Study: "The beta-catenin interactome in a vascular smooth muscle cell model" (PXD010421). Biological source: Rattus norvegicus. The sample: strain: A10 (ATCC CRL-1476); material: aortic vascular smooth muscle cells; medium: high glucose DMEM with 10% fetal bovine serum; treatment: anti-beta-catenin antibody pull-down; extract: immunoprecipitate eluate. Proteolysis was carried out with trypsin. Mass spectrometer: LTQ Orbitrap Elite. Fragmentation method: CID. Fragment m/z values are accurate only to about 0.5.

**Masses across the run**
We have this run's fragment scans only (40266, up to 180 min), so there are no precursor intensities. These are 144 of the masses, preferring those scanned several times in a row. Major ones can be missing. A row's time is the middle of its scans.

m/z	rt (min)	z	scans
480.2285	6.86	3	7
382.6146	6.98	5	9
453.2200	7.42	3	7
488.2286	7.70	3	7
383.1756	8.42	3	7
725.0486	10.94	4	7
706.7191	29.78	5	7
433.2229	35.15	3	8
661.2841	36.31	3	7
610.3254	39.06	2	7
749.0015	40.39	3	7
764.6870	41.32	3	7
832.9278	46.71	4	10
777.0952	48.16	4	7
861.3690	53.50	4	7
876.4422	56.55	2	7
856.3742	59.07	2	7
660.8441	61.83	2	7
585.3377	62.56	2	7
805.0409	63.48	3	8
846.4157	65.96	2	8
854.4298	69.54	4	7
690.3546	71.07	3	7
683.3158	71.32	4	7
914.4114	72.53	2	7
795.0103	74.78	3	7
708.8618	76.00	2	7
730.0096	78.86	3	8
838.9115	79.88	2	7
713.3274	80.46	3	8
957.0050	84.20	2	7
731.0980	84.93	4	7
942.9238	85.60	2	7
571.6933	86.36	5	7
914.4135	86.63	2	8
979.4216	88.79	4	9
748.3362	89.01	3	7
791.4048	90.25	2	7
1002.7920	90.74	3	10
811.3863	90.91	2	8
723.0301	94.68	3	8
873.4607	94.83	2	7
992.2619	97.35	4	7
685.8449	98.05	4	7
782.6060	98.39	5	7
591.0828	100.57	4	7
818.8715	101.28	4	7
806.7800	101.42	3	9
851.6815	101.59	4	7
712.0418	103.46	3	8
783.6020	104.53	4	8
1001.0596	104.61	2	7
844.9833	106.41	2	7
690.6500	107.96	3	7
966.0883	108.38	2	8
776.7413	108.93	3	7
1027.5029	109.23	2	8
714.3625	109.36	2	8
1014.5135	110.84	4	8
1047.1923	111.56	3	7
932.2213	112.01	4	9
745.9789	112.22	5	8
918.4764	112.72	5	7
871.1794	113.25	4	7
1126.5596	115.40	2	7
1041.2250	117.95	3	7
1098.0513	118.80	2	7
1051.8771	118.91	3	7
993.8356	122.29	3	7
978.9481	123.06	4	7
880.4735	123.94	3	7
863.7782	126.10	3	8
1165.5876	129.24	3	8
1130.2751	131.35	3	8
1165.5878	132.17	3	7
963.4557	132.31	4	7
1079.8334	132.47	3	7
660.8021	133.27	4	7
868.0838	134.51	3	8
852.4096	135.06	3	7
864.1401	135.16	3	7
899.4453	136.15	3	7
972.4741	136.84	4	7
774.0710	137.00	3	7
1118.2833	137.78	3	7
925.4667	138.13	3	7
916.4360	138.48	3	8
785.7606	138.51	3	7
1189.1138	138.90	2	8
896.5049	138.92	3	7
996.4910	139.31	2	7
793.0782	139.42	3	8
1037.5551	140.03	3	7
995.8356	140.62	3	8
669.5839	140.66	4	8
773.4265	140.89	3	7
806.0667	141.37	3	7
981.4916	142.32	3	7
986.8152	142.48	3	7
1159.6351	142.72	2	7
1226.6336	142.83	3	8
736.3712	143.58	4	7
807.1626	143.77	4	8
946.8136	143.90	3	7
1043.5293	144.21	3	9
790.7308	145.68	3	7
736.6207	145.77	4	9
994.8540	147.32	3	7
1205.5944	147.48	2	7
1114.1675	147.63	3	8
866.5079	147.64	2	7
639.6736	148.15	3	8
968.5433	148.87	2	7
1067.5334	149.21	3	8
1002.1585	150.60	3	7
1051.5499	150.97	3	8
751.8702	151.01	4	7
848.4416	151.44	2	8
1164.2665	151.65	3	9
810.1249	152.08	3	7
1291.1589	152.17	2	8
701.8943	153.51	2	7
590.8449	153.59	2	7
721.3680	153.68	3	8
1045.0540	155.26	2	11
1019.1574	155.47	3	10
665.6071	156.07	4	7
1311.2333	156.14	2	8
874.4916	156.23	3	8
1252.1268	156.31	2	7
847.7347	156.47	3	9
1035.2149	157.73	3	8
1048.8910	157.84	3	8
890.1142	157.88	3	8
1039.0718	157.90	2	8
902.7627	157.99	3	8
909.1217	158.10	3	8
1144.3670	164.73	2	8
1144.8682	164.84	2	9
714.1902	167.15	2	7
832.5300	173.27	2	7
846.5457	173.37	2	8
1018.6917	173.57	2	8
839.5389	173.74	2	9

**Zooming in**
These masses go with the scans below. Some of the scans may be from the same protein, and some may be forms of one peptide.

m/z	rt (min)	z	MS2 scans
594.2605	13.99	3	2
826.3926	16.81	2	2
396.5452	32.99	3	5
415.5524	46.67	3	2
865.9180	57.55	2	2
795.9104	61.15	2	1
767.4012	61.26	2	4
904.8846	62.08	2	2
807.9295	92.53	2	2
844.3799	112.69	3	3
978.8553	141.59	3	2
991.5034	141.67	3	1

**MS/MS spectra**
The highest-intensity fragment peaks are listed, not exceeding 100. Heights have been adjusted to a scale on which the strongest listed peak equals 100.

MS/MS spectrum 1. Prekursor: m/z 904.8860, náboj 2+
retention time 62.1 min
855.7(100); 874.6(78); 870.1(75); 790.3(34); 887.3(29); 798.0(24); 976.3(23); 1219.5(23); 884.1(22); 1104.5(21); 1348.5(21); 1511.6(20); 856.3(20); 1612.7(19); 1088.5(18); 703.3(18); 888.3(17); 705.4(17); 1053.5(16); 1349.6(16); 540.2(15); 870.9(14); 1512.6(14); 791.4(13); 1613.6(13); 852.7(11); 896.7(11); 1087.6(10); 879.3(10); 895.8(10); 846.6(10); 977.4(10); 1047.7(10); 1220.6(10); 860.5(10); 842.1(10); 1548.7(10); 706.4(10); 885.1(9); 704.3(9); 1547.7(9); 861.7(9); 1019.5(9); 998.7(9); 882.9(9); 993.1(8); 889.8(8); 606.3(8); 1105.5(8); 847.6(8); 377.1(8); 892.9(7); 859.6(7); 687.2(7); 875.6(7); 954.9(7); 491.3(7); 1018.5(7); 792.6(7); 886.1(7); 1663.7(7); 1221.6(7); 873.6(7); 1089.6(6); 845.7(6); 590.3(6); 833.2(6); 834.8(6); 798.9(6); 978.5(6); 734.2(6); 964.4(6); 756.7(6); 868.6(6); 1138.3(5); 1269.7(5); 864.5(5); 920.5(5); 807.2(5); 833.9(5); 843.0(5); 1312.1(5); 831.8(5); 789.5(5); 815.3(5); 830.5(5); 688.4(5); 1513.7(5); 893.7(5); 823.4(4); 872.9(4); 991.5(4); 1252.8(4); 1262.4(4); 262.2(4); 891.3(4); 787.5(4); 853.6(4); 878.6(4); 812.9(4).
Candidates: {"VPTYEDQWSYYDDK": 0.99}
Protein: Tight junction protein ZO-1 (Tjp1, A0A0G2K2P5)
Peak labels: y13++ (855.7), y6+ (790.3), y12-H2O++ (798.0), y7+ (976.3), y9+ (1219.5), y8+ (1104.5), y10+ (1348.5), y11+ (1511.6), y12+ (1612.7), b9-H2O+ (1088.5), y5+ (703.3), b6+ (705.4), y10+ 13C (1349.6), y4+ (540.2), y11+ 13C (1512.6), y6+ 13C (791.4), y12+ 13C (1613.6), precursor-H2O++ (895.8), y7+ 13C (977.4), y9+ 13C (1220.6), b12+ 13C (1548.7), b6+ 13C (706.4), y5+ 13C (704.3), b12+ (1547.7), b8+ (1019.5), y8+ 13C (1105.5), y3+ (377.1), b5+ (590.3), b10+ (1269.7), b7-H2O+ (815.3), a8+ (991.5), y2+ (262.2)

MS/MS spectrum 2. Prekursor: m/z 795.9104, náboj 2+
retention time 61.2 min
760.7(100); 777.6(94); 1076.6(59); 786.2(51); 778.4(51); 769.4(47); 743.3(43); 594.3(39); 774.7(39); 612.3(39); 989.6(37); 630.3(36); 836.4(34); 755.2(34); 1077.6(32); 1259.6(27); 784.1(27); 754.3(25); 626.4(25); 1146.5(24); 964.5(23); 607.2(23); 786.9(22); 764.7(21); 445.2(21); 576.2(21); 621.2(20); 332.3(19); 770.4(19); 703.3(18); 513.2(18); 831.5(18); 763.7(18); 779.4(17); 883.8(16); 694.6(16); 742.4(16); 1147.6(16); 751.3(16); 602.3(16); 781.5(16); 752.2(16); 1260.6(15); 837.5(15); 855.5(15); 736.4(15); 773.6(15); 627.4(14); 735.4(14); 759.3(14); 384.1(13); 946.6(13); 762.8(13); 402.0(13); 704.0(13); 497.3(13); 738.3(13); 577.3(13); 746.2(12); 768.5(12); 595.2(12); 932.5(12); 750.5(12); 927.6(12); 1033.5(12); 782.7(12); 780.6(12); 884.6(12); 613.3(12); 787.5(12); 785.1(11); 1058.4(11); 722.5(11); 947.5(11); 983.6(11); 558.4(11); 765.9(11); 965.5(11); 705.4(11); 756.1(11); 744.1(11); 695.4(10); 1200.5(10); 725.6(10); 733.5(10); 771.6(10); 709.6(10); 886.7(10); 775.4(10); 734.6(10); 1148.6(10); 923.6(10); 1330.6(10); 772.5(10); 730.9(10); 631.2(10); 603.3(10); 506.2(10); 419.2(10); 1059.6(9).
Candidates: {"(+57.02)-AGDTLSGTC(+57.02)LLIANK": 0.60}
Protein: Histone-arginine methyltransferase CARM1 (Carm1, Q4AE70), if the peptide is right
Peak labels: y10+ (1076.6), y9+ (989.6), y10+ 13C (1077.6), b12+ (1259.6), b11+ (1146.5), precursor-H2O++ (786.9), y4+ (445.2), y3+ (332.3), y7+ (831.5), b11+ 13C (1147.6), b6+ (602.3), b12+ 13C (1260.6), b4-H2O+ (384.1), b5-H2O+ (497.3), y8+ (932.5), b10+ (1033.5), y5+ (558.4), b13+ (1330.6)

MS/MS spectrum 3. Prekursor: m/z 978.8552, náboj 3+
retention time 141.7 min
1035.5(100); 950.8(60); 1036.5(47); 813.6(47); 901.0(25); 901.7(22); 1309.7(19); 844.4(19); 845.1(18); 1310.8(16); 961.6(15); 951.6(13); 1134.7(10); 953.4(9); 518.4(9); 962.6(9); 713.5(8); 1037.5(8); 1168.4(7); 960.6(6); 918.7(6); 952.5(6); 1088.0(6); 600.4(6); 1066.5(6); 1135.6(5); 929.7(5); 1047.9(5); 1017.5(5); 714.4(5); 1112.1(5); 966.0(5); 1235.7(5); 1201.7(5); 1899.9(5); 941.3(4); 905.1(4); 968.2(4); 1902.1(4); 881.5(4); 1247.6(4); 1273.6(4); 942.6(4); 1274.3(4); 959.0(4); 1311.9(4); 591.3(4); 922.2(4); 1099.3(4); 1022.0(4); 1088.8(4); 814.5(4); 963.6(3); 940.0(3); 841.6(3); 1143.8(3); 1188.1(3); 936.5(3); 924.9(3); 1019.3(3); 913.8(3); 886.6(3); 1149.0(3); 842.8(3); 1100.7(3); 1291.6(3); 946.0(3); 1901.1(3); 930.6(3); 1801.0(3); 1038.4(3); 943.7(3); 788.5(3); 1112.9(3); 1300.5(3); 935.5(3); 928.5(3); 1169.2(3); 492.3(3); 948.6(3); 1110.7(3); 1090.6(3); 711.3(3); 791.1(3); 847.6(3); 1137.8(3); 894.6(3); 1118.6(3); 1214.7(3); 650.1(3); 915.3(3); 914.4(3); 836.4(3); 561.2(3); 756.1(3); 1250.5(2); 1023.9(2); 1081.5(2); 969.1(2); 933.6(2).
Candidates: {"EFLPILQEEPLPPLALVPFTEEEQR": 0.90}
Protein: GRB10 interacting GYF protein 2 (Gigyf2, A0A096MKC0)
Peak labels: y8+ (1035.5), b17++ (950.8), y8+ 13C (1036.5), y14++ (813.6), b16++ (901.0), b11+ (1309.7), b15++ (844.4), b11+ 13C (1310.8), y9+ (1134.7), b8-NH3+ (953.4), y8++ (518.4), b6+ (713.5), y16++ (918.7), b5+ (600.4), y9+ 13C (1135.6), y8-H2O+ (1017.5), b6+ 13C (714.4), y10+ (1247.6), b7+ (841.6), b16+ (1801.0)

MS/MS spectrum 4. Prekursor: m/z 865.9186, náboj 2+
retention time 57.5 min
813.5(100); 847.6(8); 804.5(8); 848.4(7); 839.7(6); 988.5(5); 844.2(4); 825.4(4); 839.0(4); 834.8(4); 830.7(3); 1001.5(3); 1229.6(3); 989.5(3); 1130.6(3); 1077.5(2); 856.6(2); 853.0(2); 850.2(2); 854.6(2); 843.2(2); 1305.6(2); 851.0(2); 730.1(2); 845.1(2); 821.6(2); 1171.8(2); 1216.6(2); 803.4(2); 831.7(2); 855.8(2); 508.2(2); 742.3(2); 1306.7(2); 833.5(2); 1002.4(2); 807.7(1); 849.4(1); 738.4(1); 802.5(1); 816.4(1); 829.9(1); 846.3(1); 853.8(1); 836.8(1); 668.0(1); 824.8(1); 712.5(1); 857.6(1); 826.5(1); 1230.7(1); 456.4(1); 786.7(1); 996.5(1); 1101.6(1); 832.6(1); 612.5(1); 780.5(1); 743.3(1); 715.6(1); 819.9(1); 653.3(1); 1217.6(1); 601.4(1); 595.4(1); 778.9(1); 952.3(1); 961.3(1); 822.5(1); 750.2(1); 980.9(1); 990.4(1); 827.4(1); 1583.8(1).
Candidates: none found

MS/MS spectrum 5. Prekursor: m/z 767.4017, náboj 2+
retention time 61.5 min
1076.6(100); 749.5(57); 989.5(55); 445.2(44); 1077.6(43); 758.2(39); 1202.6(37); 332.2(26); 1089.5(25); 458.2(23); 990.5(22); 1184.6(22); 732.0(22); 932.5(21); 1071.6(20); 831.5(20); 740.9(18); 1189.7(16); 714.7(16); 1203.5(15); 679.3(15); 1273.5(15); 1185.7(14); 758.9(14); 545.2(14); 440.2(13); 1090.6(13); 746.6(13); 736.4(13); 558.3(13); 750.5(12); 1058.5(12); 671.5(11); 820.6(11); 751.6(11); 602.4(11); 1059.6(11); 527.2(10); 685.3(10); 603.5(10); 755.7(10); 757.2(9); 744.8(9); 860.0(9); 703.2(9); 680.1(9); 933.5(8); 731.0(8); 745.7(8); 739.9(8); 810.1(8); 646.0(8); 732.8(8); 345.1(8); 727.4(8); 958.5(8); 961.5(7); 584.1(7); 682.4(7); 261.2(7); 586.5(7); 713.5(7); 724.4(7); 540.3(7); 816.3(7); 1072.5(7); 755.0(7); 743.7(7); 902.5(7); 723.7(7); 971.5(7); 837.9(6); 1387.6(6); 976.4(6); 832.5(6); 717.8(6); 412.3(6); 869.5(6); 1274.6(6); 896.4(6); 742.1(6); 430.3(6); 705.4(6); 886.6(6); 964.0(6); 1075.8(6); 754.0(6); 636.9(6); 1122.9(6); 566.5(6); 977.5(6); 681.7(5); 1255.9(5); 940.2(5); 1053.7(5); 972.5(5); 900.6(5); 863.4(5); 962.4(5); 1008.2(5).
Candidates: {"AGDTLSGTC(+57.02)LLIANK": 0.99}
Protein: Histone-arginine methyltransferase CARM1 (Carm1, Q4AE70)
Peak labels: y10+ (1076.6), y9+ (989.5), y4+ (445.2), y10+ 13C (1077.6), precursor-H2O++ (758.2), b12+ (1202.6), y3+ (332.2), b11+ (1089.5), b5+ (458.2), y9+ 13C (990.5), b12-H2O+ (1184.6), y14++ (732.0), y8+ (932.5), b11-H2O+ (1071.6), y7+ (831.5), y11+ (1189.7), b12+ 13C (1203.5), b13+ (1273.5), b12-H2O+ 13C (1185.7), b6+ (545.2), b5-H2O+ (440.2), b11+ 13C (1090.6), y5+ (558.3), y10-H2O+ (1058.5), y6+ (671.5), b6-H2O+ (527.2), b8-H2O+ (685.3), b8+ (703.2), y8+ 13C (933.5), y12++ (646.0), b4+ (345.1), b10-H2O+ (958.5), y2+ (261.2), y5-H2O+ (540.3), b11-H2O+ 13C (1072.5), y9-H2O+ (971.5), b14+ (1387.6), b10+ (976.4), y7+ 13C (832.5), b13+ 13C (1274.6), b9+ (863.4)

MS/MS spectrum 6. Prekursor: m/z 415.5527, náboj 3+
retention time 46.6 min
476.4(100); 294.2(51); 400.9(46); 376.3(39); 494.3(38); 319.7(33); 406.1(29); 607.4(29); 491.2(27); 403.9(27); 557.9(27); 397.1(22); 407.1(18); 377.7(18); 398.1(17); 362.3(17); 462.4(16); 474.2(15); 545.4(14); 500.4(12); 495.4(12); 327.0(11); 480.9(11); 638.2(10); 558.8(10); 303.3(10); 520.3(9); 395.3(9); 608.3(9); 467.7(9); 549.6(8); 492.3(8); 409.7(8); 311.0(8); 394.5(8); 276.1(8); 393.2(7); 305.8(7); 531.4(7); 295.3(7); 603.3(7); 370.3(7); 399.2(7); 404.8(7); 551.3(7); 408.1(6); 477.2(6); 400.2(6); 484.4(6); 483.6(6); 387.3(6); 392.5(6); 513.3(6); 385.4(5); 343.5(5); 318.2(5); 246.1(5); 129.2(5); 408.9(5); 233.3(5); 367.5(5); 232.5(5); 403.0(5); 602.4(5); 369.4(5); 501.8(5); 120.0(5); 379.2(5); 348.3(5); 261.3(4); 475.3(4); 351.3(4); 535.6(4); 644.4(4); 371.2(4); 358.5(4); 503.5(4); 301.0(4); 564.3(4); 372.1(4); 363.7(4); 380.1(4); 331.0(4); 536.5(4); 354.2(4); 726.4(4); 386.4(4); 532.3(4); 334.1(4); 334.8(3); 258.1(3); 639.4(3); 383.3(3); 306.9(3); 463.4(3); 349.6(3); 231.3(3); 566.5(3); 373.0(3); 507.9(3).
Candidates: {"(+57.02)-KMSSM(+15.99)SLLFK": 0.55, "KM(+57.02)SSM(+15.99)SLLFK": 0.20}
Localization is not certain.
Protein: WD repeat domain 64 (Wdr64, D4A0M9), if the peptide is right
Peak labels for the first candidate: b8++ (476.4), y2+ (294.2), a3+ (376.3), b5++ (319.7), y5+ (607.4), b4+ (491.2), y6++ (377.7), b4-NH3+ (474.2), b5+ (638.2), y4+ (520.3), y5+ 13C (608.3), b4+ 13C (492.3), precursor-H2O+++ (409.7), immonium F (120.0), b4-NH3+ 13C (475.3), b5+ 13C (639.4)

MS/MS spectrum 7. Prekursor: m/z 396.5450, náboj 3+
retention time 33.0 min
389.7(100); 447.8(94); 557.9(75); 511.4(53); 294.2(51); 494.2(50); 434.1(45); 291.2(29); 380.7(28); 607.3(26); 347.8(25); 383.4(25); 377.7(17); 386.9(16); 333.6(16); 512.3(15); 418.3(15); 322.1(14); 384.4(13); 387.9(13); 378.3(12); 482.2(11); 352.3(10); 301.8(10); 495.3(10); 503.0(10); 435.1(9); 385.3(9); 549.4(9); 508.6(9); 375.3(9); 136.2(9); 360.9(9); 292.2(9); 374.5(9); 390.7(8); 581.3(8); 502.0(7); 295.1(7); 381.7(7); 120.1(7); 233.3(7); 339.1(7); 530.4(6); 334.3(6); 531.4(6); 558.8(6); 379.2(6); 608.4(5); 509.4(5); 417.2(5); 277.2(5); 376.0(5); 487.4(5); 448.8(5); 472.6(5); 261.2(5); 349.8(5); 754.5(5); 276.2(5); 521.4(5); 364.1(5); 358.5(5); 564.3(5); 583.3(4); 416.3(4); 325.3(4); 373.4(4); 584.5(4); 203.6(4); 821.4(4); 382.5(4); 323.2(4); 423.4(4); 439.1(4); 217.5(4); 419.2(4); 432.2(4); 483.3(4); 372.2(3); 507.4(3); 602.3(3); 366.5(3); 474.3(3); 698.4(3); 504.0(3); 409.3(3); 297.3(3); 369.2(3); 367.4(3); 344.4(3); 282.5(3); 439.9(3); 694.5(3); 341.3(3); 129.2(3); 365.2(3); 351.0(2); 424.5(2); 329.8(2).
Candidates: {"KMSSM(+15.99)SLLFK": 0.80}
Protein: WD repeat domain 64 (Wdr64, D4A0M9), if the peptide is right
Peak labels: b8++ (447.8), y2+ (294.2), b4+ (434.1), b5++ (291.2), y5+ (607.3), y6++ (377.7), b4+ 13C (435.1), b5+ (581.3), immonium F (120.1), y5+ 13C (608.4), y6+ (754.5)

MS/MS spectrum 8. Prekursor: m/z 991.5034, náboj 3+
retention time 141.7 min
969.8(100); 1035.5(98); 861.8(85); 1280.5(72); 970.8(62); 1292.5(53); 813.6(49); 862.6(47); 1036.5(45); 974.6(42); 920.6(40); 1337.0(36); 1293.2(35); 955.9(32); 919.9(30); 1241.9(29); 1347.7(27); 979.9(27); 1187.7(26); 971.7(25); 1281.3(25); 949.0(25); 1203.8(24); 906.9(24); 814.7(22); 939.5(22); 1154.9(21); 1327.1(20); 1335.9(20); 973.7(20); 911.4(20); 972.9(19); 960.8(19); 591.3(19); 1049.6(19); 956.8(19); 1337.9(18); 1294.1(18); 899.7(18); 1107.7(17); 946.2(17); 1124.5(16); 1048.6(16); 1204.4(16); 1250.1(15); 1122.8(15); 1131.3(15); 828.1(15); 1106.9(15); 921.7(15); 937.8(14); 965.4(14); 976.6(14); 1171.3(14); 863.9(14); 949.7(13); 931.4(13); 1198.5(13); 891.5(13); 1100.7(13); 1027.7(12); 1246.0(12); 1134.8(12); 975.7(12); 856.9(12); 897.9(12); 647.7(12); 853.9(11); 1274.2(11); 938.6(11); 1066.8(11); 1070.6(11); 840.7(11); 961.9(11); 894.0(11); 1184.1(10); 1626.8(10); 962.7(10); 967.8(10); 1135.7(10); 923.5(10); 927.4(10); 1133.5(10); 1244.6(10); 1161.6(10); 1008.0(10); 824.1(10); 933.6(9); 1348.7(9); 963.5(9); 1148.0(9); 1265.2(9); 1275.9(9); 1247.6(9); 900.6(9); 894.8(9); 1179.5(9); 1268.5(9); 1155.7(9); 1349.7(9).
Candidates: {"EFLPILQEEPLPPLALVPFTEEEQR with a calcium ion in place of two protons (+37.947 Da); the site is not settled": 0.40}
Protein: GRB10 interacting GYF protein 2 (Gigyf2, A0A096MKC0), if the peptide is right
Peak labels: b17++ (969.8), y8+ (1035.5), y22++ (1292.5), y14++ (813.6), y8+ 13C (1036.5), b16++ (919.9), b11+ (1347.7), b23++ (1335.9), b14++ (828.1), y18++ (1066.8), y10+ (1247.6)

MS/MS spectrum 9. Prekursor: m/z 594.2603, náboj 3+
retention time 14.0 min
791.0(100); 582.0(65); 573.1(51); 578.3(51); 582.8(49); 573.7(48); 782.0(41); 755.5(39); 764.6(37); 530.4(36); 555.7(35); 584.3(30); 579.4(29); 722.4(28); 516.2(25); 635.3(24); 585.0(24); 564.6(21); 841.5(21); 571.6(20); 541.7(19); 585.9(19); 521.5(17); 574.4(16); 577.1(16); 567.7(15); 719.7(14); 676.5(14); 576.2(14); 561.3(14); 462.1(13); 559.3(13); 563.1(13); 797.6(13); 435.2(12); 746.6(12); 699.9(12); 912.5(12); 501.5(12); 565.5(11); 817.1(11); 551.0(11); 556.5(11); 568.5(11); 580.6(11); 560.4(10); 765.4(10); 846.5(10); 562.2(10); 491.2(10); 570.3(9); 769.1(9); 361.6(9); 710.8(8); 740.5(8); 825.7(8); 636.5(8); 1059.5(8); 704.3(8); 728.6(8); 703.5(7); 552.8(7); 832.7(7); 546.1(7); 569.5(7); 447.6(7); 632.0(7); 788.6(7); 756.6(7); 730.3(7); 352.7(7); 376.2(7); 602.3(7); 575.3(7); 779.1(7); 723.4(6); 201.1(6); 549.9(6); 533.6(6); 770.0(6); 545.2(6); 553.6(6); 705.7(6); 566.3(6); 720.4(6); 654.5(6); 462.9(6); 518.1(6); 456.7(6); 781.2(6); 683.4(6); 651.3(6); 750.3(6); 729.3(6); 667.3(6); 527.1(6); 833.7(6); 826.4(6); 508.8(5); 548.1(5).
Candidates: {"VTAASGHC(+57.02)GAFSGSDSNR": 0.99}
Protein: Family with sequence similarity 120 member A (Fam120a, D4AB03)
Peak labels: y16++ (791.0), y5+ (578.3), b12++ (573.7), y15++ (755.5), b11++ (530.4), y7+ (722.4), y6+ (635.3), y17++ or b9+ (841.5), b11-H2O++ (521.5), y14++ (719.7), y13++ (676.5), y5-NH3+ or y17+++ (561.3), y8++ (435.2), b10+ (912.5), y4+ (491.2), y6+ 13C (636.5), b11+ (1059.5), b15++ (703.5), y3+ (376.2), b13++ (602.3), y7+ 13C (723.4), b2+ (201.1)

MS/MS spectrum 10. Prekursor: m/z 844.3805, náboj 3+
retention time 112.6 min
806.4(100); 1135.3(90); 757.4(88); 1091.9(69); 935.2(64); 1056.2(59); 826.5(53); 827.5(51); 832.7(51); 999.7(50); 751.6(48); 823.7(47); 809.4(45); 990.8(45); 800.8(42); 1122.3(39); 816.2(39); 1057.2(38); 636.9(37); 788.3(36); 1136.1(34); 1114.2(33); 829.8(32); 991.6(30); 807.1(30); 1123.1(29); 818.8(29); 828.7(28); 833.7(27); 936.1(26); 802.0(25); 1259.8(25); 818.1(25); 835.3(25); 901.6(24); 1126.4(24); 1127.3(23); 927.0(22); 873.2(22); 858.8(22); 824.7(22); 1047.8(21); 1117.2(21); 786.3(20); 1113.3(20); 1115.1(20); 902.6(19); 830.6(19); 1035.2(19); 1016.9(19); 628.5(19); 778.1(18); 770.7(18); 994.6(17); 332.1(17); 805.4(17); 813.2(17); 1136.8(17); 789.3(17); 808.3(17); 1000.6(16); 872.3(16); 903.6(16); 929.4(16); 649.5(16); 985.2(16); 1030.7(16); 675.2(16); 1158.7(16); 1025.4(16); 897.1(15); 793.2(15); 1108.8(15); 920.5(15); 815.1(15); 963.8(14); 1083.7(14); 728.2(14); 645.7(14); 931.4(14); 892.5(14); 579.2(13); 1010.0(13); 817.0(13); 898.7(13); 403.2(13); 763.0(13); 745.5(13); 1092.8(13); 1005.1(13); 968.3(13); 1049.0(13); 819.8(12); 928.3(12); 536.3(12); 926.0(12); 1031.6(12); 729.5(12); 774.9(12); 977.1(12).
Candidates: {"DFSALESQLQDTQELLQEENR and a potassium ion in place of a proton (+37.956 Da), position not fixed by the fragments": 0.90}
Protein: Myosin-9 (Myh9, Q62812)
Peak labels: y19++ (1135.3), y18++ (1091.9), y17++ (1056.2), y16++ (999.7), b13++ (751.6), b19++ (1122.3), b14++ (816.2), b11++ (636.9), y6+ or b7+ (788.3), y10+ (1259.8), y7+ (901.6), b3-H2O+ (332.1), b15++ or y14++ (872.3), y8+ (1030.7), y5+ (675.2), y9+ (1158.7), b4-H2O+ (403.2), y8+ 13C (1031.6)

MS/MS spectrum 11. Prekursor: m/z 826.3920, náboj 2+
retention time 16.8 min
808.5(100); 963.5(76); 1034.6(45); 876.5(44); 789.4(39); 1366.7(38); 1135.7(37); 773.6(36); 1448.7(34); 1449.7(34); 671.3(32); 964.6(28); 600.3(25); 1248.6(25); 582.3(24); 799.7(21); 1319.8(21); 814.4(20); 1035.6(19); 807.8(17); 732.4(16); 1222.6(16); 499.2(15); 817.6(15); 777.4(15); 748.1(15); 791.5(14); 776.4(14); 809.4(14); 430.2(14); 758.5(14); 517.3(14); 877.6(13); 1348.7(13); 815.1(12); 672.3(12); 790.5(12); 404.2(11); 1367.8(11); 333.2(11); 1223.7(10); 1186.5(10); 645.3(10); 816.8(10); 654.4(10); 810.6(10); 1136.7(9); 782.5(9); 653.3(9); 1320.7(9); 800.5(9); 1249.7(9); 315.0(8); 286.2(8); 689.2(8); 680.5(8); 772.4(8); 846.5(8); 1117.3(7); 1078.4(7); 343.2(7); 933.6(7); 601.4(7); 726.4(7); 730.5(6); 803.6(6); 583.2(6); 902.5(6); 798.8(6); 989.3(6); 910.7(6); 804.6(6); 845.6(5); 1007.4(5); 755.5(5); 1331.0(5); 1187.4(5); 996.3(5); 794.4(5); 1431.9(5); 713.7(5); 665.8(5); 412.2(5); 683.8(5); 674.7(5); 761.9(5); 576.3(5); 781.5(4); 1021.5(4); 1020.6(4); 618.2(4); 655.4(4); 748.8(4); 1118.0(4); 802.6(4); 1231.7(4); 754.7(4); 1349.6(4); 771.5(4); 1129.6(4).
Candidates: {"(+57.02)-VEGSSTASSGSQLAEGK": 0.65, "VE(+57.02)GSSTASSGSQLAEGK": 0.15}
Localization is not certain.
Protein: Family with sequence similarity 120 member A (Fam120a, D4AB03), if the peptide is right
Peak labels for the first candidate: y10+ (963.5), y11+ (1034.6), y9+ (876.5), y8+ (789.4), y15+ (1366.7), y12+ (1135.7), b15+ (1448.7), b15+ 13C (1449.7), b7-H2O+ (671.3), y10+ 13C (964.6), b6-H2O+ (600.3), b13+ (1248.6), b14+ (1319.8), y11+ 13C (1035.6), y7+ (732.4), y13+ (1222.6), b5-H2O+ (499.2), precursor-H2O++ (817.6), b8+ (776.4), b4+ (430.2), b8-H2O+ (758.5), b5+ or y5+ (517.3), y9+ 13C (877.6), y15-H2O+ (1348.7), b7-H2O+ 13C (672.3), y8+ 13C (790.5), y4+ (404.2), y15+ 13C (1367.8), y3+ (333.2), y13+ 13C (1223.7), y12+ 13C (1136.7), b14+ 13C (1320.7), b13+ 13C (1249.7), b2+ (286.2), b7+ (689.2), y8-NH3+ (772.4), b3+ (343.2), b6-H2O+ 13C (601.4), b10-H2O+ (902.5), b11+ (1007.4), b4-H2O+ (412.2), b6+ (618.2), b13-NH3+ (1231.7), y8-H2O+ (771.5)

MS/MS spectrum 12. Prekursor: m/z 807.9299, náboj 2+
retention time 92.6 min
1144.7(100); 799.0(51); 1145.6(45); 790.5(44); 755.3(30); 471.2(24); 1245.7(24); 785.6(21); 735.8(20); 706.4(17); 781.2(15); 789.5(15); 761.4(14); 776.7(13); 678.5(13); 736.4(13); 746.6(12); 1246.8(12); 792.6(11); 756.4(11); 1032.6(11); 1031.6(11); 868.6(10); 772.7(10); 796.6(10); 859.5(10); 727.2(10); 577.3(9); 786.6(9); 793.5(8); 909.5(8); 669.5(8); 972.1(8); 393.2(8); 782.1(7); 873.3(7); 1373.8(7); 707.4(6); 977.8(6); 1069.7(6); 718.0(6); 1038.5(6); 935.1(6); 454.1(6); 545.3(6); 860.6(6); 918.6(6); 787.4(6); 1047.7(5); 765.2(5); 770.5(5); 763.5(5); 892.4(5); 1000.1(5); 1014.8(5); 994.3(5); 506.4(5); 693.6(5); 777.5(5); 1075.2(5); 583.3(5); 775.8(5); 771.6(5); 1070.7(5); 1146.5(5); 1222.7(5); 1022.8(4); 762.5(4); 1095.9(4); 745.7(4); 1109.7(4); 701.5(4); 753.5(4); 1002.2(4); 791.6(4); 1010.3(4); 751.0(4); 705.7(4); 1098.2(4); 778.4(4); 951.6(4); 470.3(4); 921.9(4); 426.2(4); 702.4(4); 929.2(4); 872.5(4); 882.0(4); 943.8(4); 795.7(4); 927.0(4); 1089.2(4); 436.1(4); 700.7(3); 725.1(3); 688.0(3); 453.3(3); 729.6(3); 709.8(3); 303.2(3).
Candidates: {"(+57.02)-SPQTPELVEALAFR": 0.75}
Protein: Family with sequence similarity 120 member A (Fam120a, D4AB03), if the peptide is right
Peak labels: y10+ (1144.7), precursor-H2O++ (799.0), y10+ 13C (1145.6), b4+ (471.2), y11+ (1245.7), y13++ (735.8), y6+ (706.4), y12-H2O++ (678.5), y11+ 13C (1246.8), y5+ (577.3), b8+ (909.5), y3+ (393.2), y12+ (1373.8), y6+ 13C (707.4), b9+ (1038.5), b4-NH3+ (454.1), y8+ (918.6), y9+ (1047.7), b8-NH3+ (892.4), y4+ (506.4), b11+ (1222.7), b10+ (1109.7), b4-H2O+ (453.3)

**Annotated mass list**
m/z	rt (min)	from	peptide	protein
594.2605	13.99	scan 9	VTAASGHC(+57.02)GAFSGSDSNR	Fam120a
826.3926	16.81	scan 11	(+57.02)-VEGSSTASSGSQLAEGK (uncertain)	Fam120a, if the peptide is right
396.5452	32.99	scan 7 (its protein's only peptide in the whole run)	KMSSM(+15.99)SLLFK (uncertain)	Wdr64, if the peptide is right (rests on one peptide)
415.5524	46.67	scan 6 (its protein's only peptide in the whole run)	(+57.02)-KMSSM(+15.99)SLLFK (uncertain)	Wdr64, if the peptide is right (rests on one peptide)
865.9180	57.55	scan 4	unassigned	-
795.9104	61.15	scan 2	(+57.02)-AGDTLSGTC(+57.02)LLIANK (uncertain)	Carm1, if the peptide is right
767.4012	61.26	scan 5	AGDTLSGTC(+57.02)LLIANK	Carm1
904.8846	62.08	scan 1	VPTYEDQWSYYDDK	Tjp1
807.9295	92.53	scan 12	(+57.02)-SPQTPELVEALAFR (uncertain)	Fam120a, if the peptide is right
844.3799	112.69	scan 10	DFSALESQLQDTQELLQEENR and a potassium ion in place of a proton (+37.956 Da), position not fixed by the fragments	Myh9
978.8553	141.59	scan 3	EFLPILQEEPLPPLALVPFTEEEQR	Gigyf2
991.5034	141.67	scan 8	EFLPILQEEPLPPLALVPFTEEEQR, carrying a calcium ion in place of two protons (+37.947 Da) at an undetermined site (only a guess)	Gigyf2, if the peptide is right